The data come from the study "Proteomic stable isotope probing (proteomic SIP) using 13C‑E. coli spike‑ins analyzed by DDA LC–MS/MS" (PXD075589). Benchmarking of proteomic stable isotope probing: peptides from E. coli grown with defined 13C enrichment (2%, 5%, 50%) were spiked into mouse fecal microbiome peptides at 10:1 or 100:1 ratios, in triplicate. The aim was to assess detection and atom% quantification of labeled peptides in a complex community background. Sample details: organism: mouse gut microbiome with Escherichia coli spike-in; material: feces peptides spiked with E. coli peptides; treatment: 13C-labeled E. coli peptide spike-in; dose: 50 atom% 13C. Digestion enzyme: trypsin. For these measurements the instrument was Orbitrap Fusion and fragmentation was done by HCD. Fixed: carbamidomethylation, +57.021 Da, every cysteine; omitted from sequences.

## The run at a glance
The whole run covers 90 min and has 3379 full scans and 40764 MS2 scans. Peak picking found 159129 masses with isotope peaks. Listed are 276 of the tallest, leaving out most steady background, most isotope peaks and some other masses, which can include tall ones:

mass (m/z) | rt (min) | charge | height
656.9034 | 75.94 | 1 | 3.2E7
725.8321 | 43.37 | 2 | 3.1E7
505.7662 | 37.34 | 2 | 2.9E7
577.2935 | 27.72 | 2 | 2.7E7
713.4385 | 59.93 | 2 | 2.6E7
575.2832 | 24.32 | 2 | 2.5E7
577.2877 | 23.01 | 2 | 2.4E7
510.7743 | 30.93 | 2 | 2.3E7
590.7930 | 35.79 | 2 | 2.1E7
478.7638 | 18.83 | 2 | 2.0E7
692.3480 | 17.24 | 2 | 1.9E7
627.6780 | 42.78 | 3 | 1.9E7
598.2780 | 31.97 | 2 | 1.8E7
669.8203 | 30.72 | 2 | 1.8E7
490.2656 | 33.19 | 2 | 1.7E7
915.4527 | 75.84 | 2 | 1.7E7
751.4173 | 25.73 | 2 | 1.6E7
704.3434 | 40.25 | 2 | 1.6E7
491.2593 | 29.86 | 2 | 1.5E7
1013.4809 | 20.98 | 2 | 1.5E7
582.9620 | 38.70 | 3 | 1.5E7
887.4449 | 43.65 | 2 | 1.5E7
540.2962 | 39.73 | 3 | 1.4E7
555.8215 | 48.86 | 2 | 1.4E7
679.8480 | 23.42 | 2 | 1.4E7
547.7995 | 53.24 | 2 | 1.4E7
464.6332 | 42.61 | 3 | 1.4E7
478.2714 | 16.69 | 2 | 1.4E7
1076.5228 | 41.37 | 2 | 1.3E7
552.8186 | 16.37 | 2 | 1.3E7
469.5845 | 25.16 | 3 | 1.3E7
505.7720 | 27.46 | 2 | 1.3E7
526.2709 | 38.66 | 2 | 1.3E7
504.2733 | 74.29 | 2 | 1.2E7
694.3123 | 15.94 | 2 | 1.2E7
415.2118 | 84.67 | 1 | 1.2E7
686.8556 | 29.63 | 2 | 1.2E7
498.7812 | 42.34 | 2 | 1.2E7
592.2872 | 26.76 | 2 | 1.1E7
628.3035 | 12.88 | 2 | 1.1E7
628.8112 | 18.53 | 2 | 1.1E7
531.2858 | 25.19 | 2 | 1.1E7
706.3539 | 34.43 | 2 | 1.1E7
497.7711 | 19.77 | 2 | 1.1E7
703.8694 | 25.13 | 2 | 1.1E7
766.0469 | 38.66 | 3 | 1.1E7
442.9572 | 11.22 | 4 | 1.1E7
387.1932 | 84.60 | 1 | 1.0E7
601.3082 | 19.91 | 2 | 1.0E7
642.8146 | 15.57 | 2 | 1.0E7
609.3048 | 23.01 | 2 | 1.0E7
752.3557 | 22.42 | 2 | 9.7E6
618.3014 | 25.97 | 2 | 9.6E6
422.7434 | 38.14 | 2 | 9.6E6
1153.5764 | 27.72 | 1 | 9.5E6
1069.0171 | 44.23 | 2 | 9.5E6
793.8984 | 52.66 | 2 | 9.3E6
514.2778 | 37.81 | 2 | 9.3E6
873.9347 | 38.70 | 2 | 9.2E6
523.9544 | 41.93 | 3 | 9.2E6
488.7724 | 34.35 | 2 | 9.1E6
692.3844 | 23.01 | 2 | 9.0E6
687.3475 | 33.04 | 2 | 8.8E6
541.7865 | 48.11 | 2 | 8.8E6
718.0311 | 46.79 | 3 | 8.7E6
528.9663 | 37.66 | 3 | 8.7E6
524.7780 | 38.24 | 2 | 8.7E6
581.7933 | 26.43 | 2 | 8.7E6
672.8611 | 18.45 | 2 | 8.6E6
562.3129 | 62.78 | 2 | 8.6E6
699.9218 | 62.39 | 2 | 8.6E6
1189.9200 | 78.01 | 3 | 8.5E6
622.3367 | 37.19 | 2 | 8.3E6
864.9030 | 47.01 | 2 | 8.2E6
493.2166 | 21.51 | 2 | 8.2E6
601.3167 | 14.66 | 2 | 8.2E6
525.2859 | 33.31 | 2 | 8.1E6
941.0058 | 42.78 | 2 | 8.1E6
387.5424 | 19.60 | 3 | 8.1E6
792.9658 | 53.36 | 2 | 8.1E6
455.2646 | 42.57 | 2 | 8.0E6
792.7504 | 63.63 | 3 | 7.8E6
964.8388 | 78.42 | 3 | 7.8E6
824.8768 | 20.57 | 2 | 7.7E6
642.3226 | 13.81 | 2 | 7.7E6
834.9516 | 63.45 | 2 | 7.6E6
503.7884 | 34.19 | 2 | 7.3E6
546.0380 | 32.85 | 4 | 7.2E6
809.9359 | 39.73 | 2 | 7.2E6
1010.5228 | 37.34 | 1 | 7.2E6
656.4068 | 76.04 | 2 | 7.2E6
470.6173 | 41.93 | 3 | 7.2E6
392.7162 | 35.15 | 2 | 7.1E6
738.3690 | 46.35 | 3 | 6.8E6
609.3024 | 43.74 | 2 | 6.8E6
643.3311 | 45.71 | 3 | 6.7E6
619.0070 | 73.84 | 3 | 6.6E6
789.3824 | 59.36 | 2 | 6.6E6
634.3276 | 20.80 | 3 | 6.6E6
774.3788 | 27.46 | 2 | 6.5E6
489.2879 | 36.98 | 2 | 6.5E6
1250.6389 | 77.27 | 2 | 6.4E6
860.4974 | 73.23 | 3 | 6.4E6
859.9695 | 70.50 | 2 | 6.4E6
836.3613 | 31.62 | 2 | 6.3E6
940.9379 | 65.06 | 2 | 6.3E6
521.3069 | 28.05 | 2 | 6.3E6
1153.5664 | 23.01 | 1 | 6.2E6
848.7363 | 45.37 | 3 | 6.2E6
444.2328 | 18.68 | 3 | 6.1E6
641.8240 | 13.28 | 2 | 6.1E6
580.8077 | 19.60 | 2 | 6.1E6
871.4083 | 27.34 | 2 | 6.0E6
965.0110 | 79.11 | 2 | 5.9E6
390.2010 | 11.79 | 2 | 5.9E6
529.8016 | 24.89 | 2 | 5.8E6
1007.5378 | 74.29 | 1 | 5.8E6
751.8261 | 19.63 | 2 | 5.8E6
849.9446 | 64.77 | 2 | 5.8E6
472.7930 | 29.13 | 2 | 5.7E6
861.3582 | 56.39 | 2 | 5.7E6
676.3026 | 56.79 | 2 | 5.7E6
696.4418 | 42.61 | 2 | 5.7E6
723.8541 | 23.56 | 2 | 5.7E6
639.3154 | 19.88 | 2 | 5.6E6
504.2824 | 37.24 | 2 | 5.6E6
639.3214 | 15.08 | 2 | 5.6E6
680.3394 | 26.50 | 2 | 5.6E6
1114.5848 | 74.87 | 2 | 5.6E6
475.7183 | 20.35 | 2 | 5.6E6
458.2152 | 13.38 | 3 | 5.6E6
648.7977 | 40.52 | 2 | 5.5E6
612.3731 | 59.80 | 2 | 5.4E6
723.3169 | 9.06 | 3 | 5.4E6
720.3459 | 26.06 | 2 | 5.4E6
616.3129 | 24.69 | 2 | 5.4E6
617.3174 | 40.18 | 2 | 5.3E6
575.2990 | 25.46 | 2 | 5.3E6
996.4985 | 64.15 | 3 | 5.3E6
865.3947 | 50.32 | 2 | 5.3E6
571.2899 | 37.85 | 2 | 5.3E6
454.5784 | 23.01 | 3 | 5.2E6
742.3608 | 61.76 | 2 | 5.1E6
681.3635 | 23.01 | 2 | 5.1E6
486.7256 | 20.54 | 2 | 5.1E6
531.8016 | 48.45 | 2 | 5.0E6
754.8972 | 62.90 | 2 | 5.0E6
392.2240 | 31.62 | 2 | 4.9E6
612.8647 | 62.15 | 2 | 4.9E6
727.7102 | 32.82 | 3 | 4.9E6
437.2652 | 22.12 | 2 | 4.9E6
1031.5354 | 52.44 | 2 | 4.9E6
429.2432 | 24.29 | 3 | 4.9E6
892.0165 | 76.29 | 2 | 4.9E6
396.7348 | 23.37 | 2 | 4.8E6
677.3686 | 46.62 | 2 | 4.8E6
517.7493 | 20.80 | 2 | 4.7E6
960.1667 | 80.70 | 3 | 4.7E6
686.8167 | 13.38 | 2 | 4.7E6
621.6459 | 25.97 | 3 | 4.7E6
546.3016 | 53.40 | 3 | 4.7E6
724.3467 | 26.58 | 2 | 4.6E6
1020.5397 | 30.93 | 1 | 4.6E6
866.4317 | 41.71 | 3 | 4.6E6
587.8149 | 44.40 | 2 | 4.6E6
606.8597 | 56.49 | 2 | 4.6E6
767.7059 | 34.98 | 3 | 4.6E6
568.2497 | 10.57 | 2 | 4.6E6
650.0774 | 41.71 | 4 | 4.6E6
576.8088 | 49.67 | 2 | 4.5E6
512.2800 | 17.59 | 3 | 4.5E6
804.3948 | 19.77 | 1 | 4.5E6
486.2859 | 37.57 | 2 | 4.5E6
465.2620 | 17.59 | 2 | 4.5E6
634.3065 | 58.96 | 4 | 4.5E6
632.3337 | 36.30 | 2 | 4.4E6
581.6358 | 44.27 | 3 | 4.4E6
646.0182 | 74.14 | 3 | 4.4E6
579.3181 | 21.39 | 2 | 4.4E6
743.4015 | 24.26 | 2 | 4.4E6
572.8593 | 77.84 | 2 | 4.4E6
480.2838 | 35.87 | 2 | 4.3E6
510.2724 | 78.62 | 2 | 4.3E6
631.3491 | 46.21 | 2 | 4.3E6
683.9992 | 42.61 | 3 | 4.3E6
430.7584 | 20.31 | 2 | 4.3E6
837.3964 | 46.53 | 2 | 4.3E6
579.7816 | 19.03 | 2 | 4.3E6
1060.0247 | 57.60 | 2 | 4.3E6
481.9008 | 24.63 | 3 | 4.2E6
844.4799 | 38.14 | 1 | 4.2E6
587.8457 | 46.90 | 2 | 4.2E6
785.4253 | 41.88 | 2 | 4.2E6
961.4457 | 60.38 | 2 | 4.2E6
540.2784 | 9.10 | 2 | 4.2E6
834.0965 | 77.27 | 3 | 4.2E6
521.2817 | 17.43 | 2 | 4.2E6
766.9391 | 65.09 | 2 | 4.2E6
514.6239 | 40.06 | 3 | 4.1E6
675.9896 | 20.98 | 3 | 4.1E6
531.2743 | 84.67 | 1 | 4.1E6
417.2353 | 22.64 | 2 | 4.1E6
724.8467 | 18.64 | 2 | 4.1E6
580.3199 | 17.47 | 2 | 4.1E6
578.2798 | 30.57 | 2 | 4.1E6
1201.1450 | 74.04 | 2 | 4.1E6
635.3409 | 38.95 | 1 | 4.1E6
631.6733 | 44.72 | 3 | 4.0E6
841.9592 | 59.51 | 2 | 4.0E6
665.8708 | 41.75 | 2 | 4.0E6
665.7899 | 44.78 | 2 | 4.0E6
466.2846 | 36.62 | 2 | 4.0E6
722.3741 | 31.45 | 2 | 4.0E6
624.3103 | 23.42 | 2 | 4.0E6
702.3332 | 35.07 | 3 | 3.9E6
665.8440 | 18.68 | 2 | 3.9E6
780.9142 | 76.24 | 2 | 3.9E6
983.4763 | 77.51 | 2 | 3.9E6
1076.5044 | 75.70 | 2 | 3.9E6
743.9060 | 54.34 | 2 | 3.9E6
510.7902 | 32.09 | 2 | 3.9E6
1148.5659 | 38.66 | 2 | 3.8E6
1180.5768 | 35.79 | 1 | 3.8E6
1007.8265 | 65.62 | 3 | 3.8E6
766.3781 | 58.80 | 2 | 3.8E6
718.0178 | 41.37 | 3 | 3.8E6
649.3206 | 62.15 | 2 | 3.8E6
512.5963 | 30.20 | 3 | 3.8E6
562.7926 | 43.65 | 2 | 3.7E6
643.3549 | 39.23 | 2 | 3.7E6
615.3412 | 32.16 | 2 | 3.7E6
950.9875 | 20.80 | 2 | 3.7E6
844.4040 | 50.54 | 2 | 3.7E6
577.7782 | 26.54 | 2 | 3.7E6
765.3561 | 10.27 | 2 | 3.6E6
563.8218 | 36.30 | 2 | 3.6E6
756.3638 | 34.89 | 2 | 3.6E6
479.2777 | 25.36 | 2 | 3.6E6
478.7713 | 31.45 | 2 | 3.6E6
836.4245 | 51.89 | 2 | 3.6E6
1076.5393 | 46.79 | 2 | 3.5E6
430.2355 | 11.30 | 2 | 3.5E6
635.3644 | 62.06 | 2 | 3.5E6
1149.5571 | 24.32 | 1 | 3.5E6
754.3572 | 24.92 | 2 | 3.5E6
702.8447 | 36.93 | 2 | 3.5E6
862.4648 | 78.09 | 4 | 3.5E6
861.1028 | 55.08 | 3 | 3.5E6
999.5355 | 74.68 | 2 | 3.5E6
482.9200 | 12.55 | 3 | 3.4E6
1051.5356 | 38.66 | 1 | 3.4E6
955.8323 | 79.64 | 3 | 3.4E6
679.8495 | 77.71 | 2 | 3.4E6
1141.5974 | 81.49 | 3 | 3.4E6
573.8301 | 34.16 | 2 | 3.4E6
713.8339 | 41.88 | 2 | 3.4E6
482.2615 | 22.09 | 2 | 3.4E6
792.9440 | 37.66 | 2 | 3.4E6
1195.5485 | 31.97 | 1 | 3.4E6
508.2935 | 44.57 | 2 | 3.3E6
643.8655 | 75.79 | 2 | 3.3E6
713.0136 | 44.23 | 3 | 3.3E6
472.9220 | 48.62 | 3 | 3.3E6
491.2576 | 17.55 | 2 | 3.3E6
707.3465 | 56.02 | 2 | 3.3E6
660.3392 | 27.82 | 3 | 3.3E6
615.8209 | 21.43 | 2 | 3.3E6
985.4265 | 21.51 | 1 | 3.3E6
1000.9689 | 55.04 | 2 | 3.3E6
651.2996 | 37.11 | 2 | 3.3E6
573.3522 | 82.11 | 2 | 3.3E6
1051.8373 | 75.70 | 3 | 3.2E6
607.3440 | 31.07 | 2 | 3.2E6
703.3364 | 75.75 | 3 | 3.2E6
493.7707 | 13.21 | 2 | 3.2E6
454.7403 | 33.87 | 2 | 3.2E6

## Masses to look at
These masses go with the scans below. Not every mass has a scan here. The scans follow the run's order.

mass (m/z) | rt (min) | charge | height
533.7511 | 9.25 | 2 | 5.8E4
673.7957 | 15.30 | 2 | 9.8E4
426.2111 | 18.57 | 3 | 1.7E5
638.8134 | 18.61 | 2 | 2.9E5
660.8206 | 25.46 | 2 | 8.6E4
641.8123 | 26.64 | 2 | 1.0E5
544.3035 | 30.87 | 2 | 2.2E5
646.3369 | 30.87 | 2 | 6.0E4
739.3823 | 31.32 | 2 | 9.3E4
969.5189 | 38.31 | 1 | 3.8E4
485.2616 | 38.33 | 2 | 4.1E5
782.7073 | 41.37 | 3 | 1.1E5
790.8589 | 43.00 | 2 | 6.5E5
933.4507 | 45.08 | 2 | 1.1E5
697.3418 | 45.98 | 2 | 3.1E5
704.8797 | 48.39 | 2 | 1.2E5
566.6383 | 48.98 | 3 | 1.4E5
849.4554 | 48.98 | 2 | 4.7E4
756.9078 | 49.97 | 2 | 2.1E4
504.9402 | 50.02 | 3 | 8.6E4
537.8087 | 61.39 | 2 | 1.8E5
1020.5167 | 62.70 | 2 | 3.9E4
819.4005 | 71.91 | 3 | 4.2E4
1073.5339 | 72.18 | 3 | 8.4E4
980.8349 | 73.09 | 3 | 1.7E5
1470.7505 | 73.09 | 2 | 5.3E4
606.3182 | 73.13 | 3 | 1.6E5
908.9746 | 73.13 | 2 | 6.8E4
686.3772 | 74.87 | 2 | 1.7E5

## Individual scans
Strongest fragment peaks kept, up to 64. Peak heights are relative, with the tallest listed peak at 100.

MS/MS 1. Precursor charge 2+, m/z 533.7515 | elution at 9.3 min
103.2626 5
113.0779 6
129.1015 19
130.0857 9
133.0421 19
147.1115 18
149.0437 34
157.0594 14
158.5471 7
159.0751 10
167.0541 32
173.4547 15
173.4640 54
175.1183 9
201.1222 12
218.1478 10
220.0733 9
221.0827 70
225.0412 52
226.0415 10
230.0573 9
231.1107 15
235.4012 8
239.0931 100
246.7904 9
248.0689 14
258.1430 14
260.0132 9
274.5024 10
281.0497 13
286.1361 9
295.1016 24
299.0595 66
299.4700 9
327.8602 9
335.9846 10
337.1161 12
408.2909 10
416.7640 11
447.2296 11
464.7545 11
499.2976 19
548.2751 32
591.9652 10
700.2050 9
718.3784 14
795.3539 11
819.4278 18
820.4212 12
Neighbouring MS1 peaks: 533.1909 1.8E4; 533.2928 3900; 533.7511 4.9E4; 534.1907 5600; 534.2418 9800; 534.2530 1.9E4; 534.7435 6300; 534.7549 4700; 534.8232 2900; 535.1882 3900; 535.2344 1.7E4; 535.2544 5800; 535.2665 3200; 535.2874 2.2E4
Interpretation: CSTGITGTNR [probable]
Annotation:
548.2751,y5+
133.0421,a1+
819.4278,y8+
718.3784,y7+
248.0689,b2+
447.2296,y4+
175.1183,y1+
230.0573,b2-H2O+
220.0733,a2+

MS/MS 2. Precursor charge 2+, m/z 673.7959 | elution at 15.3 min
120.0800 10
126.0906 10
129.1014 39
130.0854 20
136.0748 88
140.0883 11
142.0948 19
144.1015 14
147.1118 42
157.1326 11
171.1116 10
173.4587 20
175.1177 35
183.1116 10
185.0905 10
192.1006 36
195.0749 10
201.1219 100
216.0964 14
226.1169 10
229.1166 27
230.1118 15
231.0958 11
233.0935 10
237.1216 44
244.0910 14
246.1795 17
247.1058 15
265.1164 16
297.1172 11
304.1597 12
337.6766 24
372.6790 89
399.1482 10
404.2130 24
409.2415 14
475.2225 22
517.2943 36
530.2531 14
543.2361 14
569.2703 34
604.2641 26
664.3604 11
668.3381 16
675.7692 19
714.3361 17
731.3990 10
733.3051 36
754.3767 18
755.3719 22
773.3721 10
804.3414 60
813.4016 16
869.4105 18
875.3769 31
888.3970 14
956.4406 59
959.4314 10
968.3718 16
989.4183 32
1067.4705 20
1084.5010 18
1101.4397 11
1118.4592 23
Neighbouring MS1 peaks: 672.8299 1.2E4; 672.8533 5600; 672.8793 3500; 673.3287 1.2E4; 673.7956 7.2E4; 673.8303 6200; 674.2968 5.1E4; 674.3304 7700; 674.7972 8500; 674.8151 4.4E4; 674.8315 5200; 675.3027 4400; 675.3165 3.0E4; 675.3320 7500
Interpretation: DIENAAEEGNER [confident]
Annotation:
201.1219,a2+
804.3414,y7+
733.3051,y6+
175.1177,y1+
989.4183,y9+
875.3769,y8+
229.1166,b2+
604.2641,y5+
1118.4592,y10+
475.2225,y4+
543.2361,b5+
304.1597,y2+
1101.4397,y10-NH3+

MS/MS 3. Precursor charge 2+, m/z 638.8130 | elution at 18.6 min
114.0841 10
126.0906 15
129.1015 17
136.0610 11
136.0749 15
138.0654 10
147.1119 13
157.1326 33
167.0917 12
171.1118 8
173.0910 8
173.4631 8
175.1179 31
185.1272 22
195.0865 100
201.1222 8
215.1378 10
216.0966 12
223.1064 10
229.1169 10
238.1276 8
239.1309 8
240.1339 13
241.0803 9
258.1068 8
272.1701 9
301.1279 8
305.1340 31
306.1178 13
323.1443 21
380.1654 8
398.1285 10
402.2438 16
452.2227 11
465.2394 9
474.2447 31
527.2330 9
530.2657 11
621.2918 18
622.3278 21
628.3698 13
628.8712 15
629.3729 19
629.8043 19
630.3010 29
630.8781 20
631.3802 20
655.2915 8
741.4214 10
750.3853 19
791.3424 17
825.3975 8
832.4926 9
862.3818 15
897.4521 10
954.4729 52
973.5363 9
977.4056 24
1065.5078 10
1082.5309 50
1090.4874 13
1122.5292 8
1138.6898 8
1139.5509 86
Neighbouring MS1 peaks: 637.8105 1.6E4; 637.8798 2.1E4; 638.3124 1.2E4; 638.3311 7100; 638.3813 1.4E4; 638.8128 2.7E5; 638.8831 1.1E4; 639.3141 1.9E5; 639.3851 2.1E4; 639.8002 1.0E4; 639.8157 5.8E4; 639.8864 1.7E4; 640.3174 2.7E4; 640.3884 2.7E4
Interpretation: HGQGFQGLYNR [confident]
Annotation:
195.0865,b2+
1139.5509,y10+
954.4729,y8+
1082.5309,y9+
305.1340,b3-H2O+
175.1179,y1+
630.3010,parent-NH3++
622.3278,y5+
323.1443,b3+
629.8043,parent-H2O++
750.3853,y6+
136.0749,imm(Y)
306.1178,b3-NH3+
167.0917,a2+
452.2227,y3+
1065.5078,y9-NH3+
897.4521,y7+
527.2330,b5+
655.2915,b6+
1122.5292,y10-NH3+
171.1118,GL internal
380.1654,b4+
825.3975,b8+

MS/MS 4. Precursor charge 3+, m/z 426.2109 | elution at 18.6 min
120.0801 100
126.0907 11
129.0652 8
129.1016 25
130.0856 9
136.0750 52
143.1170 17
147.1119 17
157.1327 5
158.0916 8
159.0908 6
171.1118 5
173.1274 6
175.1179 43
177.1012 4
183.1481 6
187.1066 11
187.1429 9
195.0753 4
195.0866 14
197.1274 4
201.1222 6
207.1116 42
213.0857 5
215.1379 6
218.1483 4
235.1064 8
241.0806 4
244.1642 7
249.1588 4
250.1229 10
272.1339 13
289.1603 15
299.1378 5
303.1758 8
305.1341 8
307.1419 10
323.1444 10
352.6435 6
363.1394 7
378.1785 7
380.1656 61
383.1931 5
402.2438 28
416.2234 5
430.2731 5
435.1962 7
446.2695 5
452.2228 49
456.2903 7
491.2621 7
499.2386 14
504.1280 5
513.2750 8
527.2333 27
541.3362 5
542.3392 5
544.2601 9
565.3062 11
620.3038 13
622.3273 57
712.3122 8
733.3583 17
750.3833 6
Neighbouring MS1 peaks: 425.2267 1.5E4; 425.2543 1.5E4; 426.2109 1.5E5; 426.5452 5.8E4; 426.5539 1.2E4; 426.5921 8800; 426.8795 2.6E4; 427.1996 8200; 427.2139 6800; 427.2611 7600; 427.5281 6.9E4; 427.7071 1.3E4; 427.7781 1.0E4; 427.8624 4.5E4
The same neutral mass as scan 3, in a different charge state and at about the same time. Recurring here: scan 3's b2+, b3+, b4+, b5+, y1+, y3+, y5+ and y6+.
Interpretation: HGQGFQGLYNR [confident]
Annotation:
120.0801,imm(F)
380.1656,b4+
622.3273,y5+
136.0750,imm(Y)
452.2228,y3+
175.1179,y1+
527.2333,b5+
733.3583,y6-NH3+
143.1170,GL-CO internal
289.1603,y2+
499.2386,a5+
195.0866,b2+
272.1339,y2-NH3+
565.3062,y4+
323.1444,b3+
158.0916,y1-NH3+
305.1341,b3-H2O+
712.3122,b7+
363.1394,b4-NH3+
435.1962,y3-NH3+
750.3833,y6+
171.1118,GL internal

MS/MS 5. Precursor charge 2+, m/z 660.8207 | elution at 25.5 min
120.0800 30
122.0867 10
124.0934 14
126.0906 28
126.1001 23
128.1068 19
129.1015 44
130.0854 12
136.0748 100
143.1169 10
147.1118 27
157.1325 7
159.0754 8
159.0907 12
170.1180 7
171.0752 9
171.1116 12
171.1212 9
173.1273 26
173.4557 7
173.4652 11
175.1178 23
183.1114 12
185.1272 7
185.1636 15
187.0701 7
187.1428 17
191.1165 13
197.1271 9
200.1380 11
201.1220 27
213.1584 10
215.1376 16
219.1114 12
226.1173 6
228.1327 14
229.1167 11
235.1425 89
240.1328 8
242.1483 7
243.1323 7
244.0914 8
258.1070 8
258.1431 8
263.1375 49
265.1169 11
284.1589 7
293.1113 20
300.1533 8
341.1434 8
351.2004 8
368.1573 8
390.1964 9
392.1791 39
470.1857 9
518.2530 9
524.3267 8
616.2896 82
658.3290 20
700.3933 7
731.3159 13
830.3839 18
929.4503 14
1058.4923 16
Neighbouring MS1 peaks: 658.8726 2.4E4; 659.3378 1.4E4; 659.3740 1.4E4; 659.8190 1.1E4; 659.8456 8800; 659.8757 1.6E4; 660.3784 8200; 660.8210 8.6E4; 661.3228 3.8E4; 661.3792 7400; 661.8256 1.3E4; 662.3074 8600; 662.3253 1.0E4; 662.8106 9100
Interpretation: VYEVVDPENEK [confident]
Annotation:
136.0748,imm(Y)
235.1425,a2+
616.2896,y5+
263.1375,b2+
129.1015,y1-H2O+
392.1791,b3+
147.1118,y1+
201.1220,EV-CO internal
293.1113,YE internal
830.3839,y7+
1058.4923,y9+
929.4503,y8+
731.3159,y6+
130.0854,y1-NH3+
265.1169,YE-CO internal
229.1167,EV internal
390.1964,y3+
470.1857,PENE internal
244.0914,EN internal
341.1434,PEN internal
258.1431,y2-H2O+

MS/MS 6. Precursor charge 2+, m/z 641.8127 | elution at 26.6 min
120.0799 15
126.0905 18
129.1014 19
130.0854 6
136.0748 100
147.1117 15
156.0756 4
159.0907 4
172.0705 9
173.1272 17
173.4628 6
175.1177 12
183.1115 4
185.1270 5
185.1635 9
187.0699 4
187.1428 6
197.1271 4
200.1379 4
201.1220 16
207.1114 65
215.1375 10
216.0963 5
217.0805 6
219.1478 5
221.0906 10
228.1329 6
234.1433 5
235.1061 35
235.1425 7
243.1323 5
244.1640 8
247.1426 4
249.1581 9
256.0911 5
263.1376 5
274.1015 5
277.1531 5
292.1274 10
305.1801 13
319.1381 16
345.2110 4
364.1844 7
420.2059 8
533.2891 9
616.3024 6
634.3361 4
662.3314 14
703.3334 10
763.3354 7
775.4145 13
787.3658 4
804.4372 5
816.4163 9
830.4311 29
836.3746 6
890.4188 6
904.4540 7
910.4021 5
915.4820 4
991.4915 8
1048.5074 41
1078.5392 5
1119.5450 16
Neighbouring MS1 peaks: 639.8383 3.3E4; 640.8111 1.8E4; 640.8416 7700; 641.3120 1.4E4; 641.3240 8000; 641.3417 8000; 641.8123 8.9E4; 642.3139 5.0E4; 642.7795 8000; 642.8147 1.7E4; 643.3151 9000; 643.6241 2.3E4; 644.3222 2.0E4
Interpretation: YAGSEVELEGTK [confident]
Annotation:
136.0748,imm(Y)
207.1114,a2+
1048.5074,y10+
235.1061,b2+
129.1014,y1-H2O+
1119.5450,y11+
147.1117,y1+
775.4145,y7+
305.1801,y3+
215.1375,EL-CO internal
292.1274,b3+
991.4915,y9+
904.4540,y8+
130.0854,y1-NH3+
217.0805,SE internal
256.0911,GSE-H2O internal
274.1015,GSE internal
216.0963,AGS internal
243.1323,EL internal
187.0699,EG internal

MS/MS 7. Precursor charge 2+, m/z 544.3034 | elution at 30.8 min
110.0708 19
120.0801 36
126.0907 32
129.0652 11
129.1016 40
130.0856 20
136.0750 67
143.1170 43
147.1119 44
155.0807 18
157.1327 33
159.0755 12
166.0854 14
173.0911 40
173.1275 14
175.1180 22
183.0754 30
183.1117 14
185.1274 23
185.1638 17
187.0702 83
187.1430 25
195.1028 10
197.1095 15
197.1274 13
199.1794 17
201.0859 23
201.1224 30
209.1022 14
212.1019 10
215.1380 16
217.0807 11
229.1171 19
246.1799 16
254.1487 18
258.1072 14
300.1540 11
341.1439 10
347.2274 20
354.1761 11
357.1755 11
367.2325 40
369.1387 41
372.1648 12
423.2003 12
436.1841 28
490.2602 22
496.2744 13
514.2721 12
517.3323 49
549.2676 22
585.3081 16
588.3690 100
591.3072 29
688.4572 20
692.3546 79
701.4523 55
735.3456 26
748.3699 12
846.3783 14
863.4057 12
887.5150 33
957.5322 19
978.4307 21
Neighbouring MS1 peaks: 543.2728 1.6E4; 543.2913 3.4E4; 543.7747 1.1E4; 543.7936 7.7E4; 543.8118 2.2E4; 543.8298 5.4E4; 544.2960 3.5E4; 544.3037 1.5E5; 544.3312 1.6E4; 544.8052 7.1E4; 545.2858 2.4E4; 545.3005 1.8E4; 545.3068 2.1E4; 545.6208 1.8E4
Interpretation: EAGEIAGLTVK [confident]
Annotation:
588.3690,y6+
701.4523,y7+
517.3323,y5+
147.1119,y1+
369.1387,b4-H2O+
173.0911,a2+
129.1016,y1-H2O+
887.5150,y9+
183.0754,b2-H2O+
201.0859,b2+
347.2274,y3+
130.0856,y1-NH3+
246.1799,y2+
258.1072,b3+
300.1540,GEI internal

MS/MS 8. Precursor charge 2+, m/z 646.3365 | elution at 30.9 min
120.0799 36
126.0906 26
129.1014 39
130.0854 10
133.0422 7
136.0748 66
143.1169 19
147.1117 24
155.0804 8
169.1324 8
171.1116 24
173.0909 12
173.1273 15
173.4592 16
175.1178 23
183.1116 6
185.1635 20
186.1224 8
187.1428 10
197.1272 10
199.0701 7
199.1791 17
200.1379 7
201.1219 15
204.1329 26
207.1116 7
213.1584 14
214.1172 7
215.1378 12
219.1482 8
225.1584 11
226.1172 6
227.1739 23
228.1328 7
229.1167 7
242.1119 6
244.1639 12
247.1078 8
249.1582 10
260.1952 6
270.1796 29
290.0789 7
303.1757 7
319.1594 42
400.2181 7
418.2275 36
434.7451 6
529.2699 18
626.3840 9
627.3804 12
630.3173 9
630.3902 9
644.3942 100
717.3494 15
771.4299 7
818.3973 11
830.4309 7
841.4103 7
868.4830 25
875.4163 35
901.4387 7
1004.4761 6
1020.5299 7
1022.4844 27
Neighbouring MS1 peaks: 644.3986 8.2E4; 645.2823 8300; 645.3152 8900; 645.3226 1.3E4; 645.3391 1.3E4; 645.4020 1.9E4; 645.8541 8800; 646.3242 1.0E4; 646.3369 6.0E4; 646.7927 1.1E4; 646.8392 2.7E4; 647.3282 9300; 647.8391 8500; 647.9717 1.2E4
Interpretation: GLVFGTSTPEQR [confident]
Annotation:
120.0799,imm(F)
875.4163,y8+
270.1796,b3+
1022.4844,y9+
171.1116,b2+
175.1178,y1+
143.1169,a2+
529.2699,y4+
717.3494,y6+
818.3973,y7+
630.3173,y5+
303.1757,y2+
1004.4761,y9-H2O+

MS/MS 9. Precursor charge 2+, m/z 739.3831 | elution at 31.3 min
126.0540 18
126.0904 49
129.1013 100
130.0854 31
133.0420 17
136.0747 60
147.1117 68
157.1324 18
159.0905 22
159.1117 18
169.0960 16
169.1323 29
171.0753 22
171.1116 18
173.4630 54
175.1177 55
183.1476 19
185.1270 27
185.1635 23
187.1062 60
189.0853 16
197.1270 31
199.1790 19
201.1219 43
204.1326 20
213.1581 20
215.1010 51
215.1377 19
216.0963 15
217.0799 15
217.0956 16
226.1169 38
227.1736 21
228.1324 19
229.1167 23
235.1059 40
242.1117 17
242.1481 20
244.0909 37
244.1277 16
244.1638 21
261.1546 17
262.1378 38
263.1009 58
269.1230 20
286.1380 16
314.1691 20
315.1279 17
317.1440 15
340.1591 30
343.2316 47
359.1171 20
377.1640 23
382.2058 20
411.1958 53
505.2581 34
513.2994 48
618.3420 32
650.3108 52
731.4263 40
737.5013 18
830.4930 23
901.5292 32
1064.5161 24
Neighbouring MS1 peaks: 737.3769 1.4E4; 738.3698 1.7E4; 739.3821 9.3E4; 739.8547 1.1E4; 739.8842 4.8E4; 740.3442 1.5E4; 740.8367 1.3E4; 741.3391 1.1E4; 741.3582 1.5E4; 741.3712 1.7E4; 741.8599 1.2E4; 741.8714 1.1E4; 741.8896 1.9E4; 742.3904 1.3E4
Interpretation: FDENAAVIIKDDK [confident]
Annotation:
129.1013,y1-H2O+
147.1117,y1+
263.1009,b2+
731.4263,y6+
235.1059,a2+
262.1378,y2+
505.2581,y4+
901.5292,y8+
618.3420,y5+
130.0854,y1-NH3+
830.4930,y7+
377.1640,y3+
359.1171,DEN internal
242.1481,AAV internal
315.1279,ENA internal
244.1277,y2-H2O+

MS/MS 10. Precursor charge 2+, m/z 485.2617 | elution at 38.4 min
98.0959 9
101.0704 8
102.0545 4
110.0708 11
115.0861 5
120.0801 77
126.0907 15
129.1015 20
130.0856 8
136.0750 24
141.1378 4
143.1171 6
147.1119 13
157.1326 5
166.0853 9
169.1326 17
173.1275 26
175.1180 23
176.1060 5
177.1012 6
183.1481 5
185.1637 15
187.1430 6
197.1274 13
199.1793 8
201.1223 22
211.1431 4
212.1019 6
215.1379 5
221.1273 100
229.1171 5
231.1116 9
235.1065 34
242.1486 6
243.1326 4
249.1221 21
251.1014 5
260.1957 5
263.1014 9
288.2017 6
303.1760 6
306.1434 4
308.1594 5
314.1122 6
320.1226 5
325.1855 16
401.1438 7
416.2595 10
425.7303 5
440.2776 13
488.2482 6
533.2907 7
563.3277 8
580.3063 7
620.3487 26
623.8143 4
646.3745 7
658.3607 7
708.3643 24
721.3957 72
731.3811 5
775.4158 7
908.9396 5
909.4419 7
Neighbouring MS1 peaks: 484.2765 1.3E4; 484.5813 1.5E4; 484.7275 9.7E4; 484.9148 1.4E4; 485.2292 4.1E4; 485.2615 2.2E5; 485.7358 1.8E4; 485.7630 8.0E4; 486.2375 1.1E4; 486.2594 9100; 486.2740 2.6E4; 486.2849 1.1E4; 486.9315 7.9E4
Interpretation: TFTGFLQR [confident]
Annotation:
221.1273,a2+
120.0801,imm(F)
721.3957,y6+
620.3487,y5+
175.1180,y1+
249.1221,b2+
416.2595,y3+
231.1116,b2-H2O+
563.3277,y4+
101.0704,imm(Q)
303.1760,y2+
242.1486,LQ internal
425.7303,y7-H2O++
306.1434,FTG internal

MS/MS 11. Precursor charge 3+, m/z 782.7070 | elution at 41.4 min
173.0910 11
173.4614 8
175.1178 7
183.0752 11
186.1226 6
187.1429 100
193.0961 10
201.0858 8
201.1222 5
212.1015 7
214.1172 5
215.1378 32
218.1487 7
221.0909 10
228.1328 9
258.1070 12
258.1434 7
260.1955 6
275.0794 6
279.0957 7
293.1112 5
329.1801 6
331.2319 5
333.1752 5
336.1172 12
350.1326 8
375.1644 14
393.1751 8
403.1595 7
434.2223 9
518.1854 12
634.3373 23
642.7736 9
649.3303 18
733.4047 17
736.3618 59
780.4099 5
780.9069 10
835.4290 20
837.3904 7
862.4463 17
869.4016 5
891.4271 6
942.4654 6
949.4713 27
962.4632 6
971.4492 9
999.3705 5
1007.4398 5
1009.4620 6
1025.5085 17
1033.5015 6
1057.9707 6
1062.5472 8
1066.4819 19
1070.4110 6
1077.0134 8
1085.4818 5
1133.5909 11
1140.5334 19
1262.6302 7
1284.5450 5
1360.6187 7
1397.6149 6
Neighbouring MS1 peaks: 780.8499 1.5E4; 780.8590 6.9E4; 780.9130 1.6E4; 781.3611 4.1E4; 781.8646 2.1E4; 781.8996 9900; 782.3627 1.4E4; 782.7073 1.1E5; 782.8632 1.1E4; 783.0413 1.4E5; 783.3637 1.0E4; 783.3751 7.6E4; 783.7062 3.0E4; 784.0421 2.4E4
Interpretation: TLNCQGCHLEALNVSGCTALK [confident]
Annotation:
187.1429,a2+
736.3618,y7+
215.1378,b2+
949.4713,y9+
835.4290,y8+
1066.4819,y19++
649.3303,y6+
173.0910,TA internal
183.0752,EA-H2O internal
1133.5909,y11+
228.1328,LN internal
642.7736,b11++
201.0858,EA internal
1062.5472,y10+
1262.6302,y12+
1009.4620,y18++
329.1801,b3+
260.1955,y2+
186.1226,NV-CO internal
1057.9707,y19-NH3++
1397.6149,b12+
275.0794,NC internal
1284.5450,b11+
214.1172,NV internal
331.2319,y3+

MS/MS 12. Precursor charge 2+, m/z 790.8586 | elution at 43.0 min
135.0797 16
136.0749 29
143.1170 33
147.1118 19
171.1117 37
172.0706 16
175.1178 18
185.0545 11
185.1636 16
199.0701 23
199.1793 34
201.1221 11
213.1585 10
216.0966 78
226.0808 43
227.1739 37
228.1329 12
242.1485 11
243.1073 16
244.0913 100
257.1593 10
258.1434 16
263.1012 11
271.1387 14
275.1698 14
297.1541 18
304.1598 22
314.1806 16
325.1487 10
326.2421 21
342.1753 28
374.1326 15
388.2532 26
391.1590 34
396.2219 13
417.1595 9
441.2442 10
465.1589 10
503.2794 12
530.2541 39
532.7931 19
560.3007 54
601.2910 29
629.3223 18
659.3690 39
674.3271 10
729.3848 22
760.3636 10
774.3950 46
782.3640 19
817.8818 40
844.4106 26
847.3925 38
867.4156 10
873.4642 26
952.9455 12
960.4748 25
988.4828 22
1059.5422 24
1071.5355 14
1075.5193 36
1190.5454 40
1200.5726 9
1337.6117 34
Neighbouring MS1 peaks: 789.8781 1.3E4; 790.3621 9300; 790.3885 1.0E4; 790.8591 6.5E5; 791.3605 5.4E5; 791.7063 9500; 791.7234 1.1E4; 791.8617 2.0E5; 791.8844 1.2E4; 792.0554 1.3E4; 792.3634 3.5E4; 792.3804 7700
Interpretation: NEFDSDVDVGDLQK [confident]
Annotation:
244.0913,b2+
216.0966,a2+
560.3007,y5+
774.3950,y7+
226.0808,b2-H2O+
1190.5454,y11+
659.3690,y6+
1075.5193,y10+
391.1590,b3+
1337.6117,y12+
388.2532,y3+
873.4642,y8+
988.4828,y9+
147.1118,y1+
258.1434,y2-NH3+
374.1326,b3-NH3+
275.1698,y2+
503.2794,y4+
263.1012,FD internal
242.1485,LQ internal
465.1589,FDSD internal
257.1593,y2-H2O+
417.1595,DSDV internal

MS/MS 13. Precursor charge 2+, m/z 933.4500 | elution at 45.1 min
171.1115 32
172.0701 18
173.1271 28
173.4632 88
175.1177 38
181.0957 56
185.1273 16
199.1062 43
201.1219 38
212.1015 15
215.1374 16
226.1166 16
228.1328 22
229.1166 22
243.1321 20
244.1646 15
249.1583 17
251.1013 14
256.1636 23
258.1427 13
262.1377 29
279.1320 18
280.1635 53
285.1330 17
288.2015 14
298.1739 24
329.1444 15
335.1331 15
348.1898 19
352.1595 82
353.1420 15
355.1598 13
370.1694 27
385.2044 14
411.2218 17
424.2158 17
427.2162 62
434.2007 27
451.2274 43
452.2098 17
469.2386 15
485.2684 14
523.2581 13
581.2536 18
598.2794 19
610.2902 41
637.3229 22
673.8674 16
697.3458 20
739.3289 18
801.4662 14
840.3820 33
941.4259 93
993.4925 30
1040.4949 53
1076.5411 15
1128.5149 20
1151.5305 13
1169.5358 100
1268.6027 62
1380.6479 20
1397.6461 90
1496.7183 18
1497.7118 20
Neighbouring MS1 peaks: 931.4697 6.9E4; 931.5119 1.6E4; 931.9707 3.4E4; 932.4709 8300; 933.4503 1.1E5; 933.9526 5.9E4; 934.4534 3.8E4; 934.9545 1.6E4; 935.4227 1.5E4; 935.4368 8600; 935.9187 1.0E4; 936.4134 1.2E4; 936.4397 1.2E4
Interpretation: GNPTVEVEVTTESGSFGR [confident]
Annotation:
1169.5358,y11+
941.4259,y9+
1397.6461,y13+
352.1595,b4-H2O+
427.2162,PTVE internal
1268.6027,y12+
181.0957,PT-H2O internal
280.1635,PTV-H2O internal
1040.4949,y10+
199.1062,PT internal
451.2274,b5-H2O+
610.2902,y6+
201.1219,TV internal
175.1177,y1+
840.3820,y8+
171.1115,PT-CO internal
173.1271,TV-CO internal
370.1694,b4+
298.1739,PTV internal
229.1166,VE internal
1497.7118,y14+ isotope
697.3458,b7+
598.2794,b6+
1496.7183,y14+
581.2536,b6-NH3+
739.3289,y7+
172.0701,b2+
452.2098,b5-NH3+
469.2386,b5+
212.1015,NP internal
353.1420,b4-NH3+
1151.5305,y11-H2O+
523.2581,y5+

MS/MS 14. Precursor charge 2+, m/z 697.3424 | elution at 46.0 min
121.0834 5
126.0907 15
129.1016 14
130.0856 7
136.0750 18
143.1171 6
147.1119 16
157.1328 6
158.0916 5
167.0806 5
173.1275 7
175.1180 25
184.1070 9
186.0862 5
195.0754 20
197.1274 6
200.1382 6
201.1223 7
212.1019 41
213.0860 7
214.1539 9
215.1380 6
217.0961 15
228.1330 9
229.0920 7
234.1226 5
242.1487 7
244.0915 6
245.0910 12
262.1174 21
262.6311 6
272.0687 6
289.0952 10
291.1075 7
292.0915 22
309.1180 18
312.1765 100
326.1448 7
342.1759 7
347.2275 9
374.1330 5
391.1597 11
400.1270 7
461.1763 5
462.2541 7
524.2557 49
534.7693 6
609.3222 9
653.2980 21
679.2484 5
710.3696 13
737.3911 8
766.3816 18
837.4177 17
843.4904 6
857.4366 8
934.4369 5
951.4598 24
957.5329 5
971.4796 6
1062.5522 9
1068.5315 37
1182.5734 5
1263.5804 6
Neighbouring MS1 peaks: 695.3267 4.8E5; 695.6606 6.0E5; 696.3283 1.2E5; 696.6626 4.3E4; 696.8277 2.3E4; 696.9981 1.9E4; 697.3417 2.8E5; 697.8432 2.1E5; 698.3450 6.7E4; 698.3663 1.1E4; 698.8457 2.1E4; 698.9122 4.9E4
Interpretation: NPNPNFTFDSLK [confident]
Annotation:
212.1019,b2+
1068.5315,y9+
195.0754,b2-NH3+
309.1180,b3-NH3+
147.1119,y1+
129.1016,y1-H2O+
710.3696,y6+
609.3222,y5+
347.2275,y3+
184.1070,a2+
857.4366,y7+
130.0856,y1-NH3+
462.2541,y4+
326.1448,b3+
534.7693,y9++
971.4796,y8+
1182.5734,y10+

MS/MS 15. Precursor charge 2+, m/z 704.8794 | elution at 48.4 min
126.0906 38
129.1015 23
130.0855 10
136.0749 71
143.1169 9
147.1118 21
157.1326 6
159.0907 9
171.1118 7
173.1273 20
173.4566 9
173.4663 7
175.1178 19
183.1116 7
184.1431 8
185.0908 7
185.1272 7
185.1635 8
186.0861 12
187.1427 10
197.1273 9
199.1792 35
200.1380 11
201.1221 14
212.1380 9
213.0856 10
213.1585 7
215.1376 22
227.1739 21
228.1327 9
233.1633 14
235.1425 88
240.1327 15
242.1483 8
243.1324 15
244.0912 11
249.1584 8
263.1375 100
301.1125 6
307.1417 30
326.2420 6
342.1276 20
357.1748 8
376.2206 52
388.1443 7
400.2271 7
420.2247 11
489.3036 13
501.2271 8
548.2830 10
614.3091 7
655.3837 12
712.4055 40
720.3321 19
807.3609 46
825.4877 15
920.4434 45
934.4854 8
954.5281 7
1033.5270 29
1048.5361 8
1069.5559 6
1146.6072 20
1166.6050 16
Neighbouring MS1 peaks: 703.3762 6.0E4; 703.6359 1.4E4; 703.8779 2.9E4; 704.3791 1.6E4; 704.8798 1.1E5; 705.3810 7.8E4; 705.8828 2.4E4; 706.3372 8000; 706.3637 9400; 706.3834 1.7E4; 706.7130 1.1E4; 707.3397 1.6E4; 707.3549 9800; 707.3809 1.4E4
Interpretation: YVIILSGDQICK [confident]
Annotation:
263.1375,b2+
235.1425,a2+
136.0749,imm(Y)
376.2206,b3+
807.3609,y7+
920.4434,y8+
199.1792,II-CO internal
307.1417,y2+
1033.5270,y9+
129.1015,y1-H2O+
227.1739,II internal
147.1118,y1+
1146.6072,y10+
173.1273,LS-CO internal
720.3321,y6+
201.1221,LS internal
489.3036,b4+
244.0912,DQ internal
420.2247,y3+
548.2830,y4+
130.0855,y1-NH3+
357.1748,DQI internal
242.1483,QI internal
185.1635,VI-CO internal
183.1116,LS-H2O internal
388.1443,SGDQ internal
213.1585,VI internal
301.1125,GDQ internal
326.2420,VII internal

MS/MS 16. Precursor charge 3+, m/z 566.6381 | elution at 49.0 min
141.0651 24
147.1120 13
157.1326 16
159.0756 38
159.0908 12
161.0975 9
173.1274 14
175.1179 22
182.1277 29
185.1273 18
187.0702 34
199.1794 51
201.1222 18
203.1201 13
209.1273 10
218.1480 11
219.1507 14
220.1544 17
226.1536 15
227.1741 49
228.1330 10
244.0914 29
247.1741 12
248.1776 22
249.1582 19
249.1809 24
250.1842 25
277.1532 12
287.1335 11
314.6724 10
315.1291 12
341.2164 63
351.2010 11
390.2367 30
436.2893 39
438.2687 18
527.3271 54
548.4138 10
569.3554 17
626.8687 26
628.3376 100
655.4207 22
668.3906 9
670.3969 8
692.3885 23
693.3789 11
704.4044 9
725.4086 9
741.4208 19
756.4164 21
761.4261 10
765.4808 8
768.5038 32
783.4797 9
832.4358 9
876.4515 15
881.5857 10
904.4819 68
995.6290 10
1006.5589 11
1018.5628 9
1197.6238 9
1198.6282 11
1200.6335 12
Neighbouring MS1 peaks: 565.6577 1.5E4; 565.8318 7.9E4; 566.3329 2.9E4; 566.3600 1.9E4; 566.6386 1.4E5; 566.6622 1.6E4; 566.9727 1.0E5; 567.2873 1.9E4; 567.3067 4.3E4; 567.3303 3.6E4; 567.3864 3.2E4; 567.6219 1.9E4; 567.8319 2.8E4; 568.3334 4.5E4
Interpretation: GEGAMDAANILKPALAR [confident]
Annotation:
341.2164,NIL internal
527.3271,y5+
159.0756,a2+
187.0702,b2+
768.5038,y7+
244.0914,b3+
626.8687,y12++
692.3885,y13++
655.4207,y6+
175.1179,y1+
756.4164,y15++
569.3554,y11++
315.1291,b4+
287.1335,a4+
995.6290,y9+
881.5857,y8+

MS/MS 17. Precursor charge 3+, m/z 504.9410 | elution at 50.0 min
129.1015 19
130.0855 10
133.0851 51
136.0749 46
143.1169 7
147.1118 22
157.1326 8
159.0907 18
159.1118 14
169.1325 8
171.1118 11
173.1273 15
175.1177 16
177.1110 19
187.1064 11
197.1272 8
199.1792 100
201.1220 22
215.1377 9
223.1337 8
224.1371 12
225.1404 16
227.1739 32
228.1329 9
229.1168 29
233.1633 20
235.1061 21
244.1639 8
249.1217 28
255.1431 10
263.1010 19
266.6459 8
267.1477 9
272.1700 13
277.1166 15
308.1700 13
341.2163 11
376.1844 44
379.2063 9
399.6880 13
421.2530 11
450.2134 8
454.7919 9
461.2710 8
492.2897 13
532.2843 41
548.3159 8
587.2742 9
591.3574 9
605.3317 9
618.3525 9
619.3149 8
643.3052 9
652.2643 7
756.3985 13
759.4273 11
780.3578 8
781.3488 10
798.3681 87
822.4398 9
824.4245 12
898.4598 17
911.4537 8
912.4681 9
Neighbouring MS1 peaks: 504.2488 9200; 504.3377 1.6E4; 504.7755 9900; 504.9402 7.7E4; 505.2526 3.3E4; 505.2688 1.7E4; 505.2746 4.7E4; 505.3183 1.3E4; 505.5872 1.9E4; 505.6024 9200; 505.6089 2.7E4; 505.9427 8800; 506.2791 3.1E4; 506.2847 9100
Interpretation: LIIDFIPNHTSDK [confident]
Annotation:
199.1792,a2+
798.3681,y7+
376.1844,IDF internal
227.1739,b2+
147.1118,y1+
129.1015,y1-H2O+
399.6880,y7++
781.3488,y7-NH3+
130.0855,y1-NH3+
587.2742,y5+
911.4537,y8+
780.3578,y7-H2O+
450.2134,y4+
652.2643,PNHTSD internal

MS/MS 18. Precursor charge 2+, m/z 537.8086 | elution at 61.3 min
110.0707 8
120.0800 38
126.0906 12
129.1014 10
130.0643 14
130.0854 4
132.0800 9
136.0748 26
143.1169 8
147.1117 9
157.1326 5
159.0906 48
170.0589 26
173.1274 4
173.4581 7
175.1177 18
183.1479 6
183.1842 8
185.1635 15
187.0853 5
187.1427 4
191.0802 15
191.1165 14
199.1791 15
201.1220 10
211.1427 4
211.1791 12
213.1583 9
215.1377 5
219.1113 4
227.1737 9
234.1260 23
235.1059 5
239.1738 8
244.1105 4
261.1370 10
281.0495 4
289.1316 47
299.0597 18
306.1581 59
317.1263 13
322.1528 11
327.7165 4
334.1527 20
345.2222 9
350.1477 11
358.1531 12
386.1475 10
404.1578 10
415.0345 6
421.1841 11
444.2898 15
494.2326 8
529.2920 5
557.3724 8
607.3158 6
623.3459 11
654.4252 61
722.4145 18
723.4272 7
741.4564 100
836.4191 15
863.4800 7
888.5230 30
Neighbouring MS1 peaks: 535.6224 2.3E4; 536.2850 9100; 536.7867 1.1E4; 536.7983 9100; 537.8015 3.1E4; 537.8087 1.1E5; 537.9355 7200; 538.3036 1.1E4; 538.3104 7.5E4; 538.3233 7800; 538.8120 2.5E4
Interpretation: WFSPIVGLR [confident]
Annotation:
741.4564,y7+
654.4252,y6+
306.1581,a2+
159.0906,imm(W)
120.0800,imm(F)
888.5230,y8+
334.1527,b2+
175.1177,y1+
185.1635,IV-CO internal
444.2898,y4+
421.1841,b3+
345.2222,y3+
213.1583,IV internal
557.3724,y5+
183.1479,PI-CO internal
529.2920,parent-NH3++
235.1059,FS internal
211.1427,PI internal
327.7165,y6++

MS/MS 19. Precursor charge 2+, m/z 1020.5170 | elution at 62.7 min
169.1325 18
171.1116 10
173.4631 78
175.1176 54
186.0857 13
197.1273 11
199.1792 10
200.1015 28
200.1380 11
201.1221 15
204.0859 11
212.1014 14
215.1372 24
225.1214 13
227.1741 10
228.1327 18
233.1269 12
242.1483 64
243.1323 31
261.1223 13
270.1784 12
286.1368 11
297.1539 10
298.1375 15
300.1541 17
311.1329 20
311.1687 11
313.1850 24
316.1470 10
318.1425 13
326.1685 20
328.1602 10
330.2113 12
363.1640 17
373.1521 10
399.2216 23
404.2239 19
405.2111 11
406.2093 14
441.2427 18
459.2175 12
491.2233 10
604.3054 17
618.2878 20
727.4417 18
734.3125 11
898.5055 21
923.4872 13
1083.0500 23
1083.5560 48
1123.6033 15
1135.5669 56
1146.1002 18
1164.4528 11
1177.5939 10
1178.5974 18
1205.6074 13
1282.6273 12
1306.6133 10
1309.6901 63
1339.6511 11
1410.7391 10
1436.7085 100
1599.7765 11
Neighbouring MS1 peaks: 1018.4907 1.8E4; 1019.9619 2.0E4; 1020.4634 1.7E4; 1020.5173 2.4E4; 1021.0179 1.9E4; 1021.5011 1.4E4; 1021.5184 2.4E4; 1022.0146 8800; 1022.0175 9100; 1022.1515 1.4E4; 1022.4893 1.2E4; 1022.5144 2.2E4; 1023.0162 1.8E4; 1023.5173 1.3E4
Interpretation: IQAQYPGFPDLNSAVTYR [confident]
Annotation:
1436.7085,y13+
242.1483,b2+
1135.5669,y10+
175.1176,y1+
313.1850,b3+
326.1685,PDL internal
441.2427,b4+
363.1640,AQY internal
604.3054,b5+
923.4872,y8+
225.1214,b2-NH3+
318.1425,YPG internal
1282.6273,y11+
1599.7765,y14+
1339.6511,y12+
328.1602,QAQ internal
491.2233,QAQY internal

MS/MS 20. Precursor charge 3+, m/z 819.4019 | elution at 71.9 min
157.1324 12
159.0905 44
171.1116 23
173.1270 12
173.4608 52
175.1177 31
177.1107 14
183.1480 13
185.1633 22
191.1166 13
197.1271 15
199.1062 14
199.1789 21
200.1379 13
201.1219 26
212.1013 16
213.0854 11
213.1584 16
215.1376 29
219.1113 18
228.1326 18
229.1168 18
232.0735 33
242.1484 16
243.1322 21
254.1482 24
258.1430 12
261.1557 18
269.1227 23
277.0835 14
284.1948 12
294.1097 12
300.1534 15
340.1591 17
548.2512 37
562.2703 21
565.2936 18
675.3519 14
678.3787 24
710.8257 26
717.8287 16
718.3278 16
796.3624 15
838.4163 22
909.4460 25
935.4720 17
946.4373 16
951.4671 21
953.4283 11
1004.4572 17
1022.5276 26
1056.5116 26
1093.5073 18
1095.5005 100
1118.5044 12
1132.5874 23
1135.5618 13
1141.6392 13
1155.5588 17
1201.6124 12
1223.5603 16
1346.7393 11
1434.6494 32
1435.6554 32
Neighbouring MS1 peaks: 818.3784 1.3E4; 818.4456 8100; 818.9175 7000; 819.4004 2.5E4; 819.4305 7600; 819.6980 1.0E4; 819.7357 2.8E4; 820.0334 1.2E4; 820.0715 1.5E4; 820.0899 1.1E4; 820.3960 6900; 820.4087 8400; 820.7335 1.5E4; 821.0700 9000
Interpretation: ACLPPAGEILPNGAPCYISGWGR [confident]
Annotation:
1095.5005,y9+
159.0905,imm(W)
548.2512,y9++
232.0735,b2+
1435.6554,y13+ isotope
1434.6494,y13+
175.1177,y1+
1056.5116,y20++
1022.5276,b10+
909.4460,b9+
269.1227,PNG internal
838.4163,y7+
562.2703,y5+
565.2936,PPAGEI internal
340.1591,PNGA internal
718.3278,y13++ isotope
1223.5603,y11+
717.8287,y13++
796.3624,b8+
300.1534,GEI internal
675.3519,y6+
258.1430,ISG internal

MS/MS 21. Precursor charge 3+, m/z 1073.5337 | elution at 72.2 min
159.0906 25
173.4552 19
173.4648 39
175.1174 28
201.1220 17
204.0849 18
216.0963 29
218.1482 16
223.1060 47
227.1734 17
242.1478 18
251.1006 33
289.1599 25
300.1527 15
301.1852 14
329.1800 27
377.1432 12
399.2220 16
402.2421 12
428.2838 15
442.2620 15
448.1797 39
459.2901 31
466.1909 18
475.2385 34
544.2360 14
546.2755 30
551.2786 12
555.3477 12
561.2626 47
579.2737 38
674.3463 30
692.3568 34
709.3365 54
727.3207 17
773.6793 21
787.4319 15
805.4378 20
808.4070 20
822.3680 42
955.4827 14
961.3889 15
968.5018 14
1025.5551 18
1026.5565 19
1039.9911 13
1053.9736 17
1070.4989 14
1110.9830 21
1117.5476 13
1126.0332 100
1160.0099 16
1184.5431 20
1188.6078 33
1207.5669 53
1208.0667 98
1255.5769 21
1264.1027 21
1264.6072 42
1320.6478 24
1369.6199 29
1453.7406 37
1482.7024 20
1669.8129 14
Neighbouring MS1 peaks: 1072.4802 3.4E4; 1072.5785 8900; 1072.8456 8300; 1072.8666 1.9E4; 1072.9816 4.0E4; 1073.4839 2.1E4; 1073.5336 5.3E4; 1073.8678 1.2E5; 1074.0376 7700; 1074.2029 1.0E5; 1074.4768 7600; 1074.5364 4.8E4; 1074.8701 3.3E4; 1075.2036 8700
Interpretation: SYSQLLLYPYGYTSEPAPDKEELDQLAK [probable]
Annotation:
1126.0332,y20++
1208.0667,y21++ isotope
1207.5669,y21++
223.1060,a2+
561.2626,b5-H2O+
1264.6072,y22++ isotope
448.1797,b4-H2O+
579.2737,b5+
1453.7406,y13+
692.3568,b6+
251.1006,b2+
1188.6078,y10+
459.2901,y4+
674.3463,b6-H2O+
216.0963,SQ internal
329.1800,SQL internal
1320.6478,y23++
1264.1027,y22++
805.4378,b7+
242.1478,QL internal
466.1909,b4+
227.1734,LL internal
201.1220,y2-NH3+
218.1482,y2+
787.4319,b7-H2O+
442.2620,y4-NH3+
1669.8129,y15+
968.5018,b8+
551.2786,a5+

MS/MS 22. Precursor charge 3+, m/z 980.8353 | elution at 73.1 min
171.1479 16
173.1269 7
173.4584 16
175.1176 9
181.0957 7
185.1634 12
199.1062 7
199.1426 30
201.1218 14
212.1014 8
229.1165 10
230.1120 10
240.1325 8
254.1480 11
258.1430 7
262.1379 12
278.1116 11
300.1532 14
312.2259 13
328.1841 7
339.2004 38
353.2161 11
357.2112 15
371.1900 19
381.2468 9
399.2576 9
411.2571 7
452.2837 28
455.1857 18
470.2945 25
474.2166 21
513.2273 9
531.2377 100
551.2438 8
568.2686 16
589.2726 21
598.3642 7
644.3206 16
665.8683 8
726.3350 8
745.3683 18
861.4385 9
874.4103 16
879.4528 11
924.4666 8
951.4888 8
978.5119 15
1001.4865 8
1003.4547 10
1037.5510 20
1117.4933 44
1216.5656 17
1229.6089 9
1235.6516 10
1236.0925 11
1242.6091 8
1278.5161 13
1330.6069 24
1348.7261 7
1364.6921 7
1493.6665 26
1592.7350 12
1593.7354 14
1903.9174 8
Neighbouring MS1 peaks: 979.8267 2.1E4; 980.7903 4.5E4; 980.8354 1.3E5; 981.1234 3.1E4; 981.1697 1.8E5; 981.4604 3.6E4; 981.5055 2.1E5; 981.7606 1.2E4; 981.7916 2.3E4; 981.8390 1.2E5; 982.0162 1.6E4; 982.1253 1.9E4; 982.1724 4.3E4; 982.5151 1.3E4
Interpretation: VVISAPAGNDLPTIVYNVNEETIGPDDK [confident]
Annotation:
531.2377,y5+
1117.4933,y10+
199.1426,b2+
452.2837,b5-H2O+
1493.6665,y13+
470.2945,b5+
1330.6069,y12+
474.2166,y4+
1037.5510,b11+
745.3683,y7+
455.1857,PAGND internal
1216.5656,y11+
644.3206,y6+
568.2686,PAGNDL internal
874.4103,y8+
171.1479,a2+
201.1218,IS internal
1593.7354,y14+ isotope
312.2259,b3+
1592.7350,y14+
262.1379,y2+
1236.0925,y23++
278.1116,YN internal
1003.4547,y9+
1235.6516,b13+
229.1165,DL internal
399.2576,b4+
381.2468,b4-H2O+
513.2273,y5-H2O+
924.4666,b10+
240.1325,APA internal
1903.9174,y17+
181.0957,PT-H2O internal
173.1269,IS-CO internal
199.1062,PT internal
411.2571,PTIV internal

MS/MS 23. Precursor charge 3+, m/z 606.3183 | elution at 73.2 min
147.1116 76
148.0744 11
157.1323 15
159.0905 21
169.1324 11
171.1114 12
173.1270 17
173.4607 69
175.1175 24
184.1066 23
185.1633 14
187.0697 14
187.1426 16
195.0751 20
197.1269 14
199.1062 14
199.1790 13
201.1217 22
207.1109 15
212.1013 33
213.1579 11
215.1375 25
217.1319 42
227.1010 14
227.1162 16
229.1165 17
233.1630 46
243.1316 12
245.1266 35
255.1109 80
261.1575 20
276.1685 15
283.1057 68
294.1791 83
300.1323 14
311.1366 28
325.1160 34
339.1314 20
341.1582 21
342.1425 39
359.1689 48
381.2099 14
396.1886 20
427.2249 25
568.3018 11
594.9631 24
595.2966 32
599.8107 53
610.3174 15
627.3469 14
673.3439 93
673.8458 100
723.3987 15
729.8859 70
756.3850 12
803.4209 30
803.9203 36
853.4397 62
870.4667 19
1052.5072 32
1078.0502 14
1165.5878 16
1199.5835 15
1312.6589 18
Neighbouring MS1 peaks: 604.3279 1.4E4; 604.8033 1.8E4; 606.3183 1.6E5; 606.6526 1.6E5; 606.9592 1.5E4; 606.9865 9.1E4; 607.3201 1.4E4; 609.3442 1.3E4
Interpretation: NPFLFGSNRFETLFK [probable]
Annotation:
673.8458,y11++ isotope
673.3439,y11++
294.1791,y2+
147.1116,y1+
729.8859,y12++
599.8107,y10++
359.1689,b3+
342.1425,b3-NH3+
803.9203,y13++ isotope
212.1013,b2+
803.4209,y13++
184.1066,a2+
341.1582,b3-H2O+
195.0751,b2-NH3+
276.1685,y2-H2O+
568.3018,y14+++

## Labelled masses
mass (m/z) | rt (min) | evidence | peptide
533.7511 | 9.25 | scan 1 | CSTGITGTNR
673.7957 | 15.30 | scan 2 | DIENAAEEGNER
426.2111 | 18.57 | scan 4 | HGQGFQGLYNR
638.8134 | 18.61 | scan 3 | HGQGFQGLYNR
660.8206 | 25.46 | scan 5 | VYEVVDPENEK
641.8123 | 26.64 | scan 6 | YAGSEVELEGTK
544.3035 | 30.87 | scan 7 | EAGEIAGLTVK
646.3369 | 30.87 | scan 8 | GLVFGTSTPEQR
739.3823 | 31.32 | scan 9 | FDENAAVIIKDDK
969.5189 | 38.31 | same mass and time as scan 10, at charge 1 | TFTGFLQR
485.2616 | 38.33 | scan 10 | TFTGFLQR
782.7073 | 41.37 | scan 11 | TLNCQGCHLEALNVSGCTALK
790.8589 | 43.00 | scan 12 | NEFDSDVDVGDLQK
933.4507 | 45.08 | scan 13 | GNPTVEVEVTTESGSFGR
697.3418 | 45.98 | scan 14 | NPNPNFTFDSLK
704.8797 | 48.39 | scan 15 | YVIILSGDQICK
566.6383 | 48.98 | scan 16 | GEGAMDAANILKPALAR
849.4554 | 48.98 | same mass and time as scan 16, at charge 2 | GEGAMDAANILKPALAR
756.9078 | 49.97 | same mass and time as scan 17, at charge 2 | LIIDFIPNHTSDK
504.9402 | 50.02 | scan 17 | LIIDFIPNHTSDK
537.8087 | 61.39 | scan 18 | WFSPIVGLR
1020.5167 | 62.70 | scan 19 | IQAQYPGFPDLNSAVTYR
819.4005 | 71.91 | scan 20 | ACLPPAGEILPNGAPCYISGWGR
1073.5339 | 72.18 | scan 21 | SYSQLLLYPYGYTSEPAPDKEELDQLAK
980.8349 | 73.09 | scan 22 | VVISAPAGNDLPTIVYNVNEETIGPDDK
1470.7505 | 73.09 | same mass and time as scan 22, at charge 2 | VVISAPAGNDLPTIVYNVNEETIGPDDK
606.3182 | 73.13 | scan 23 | NPFLFGSNRFETLFK
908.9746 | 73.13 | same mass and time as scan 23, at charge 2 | NPFLFGSNRFETLFK
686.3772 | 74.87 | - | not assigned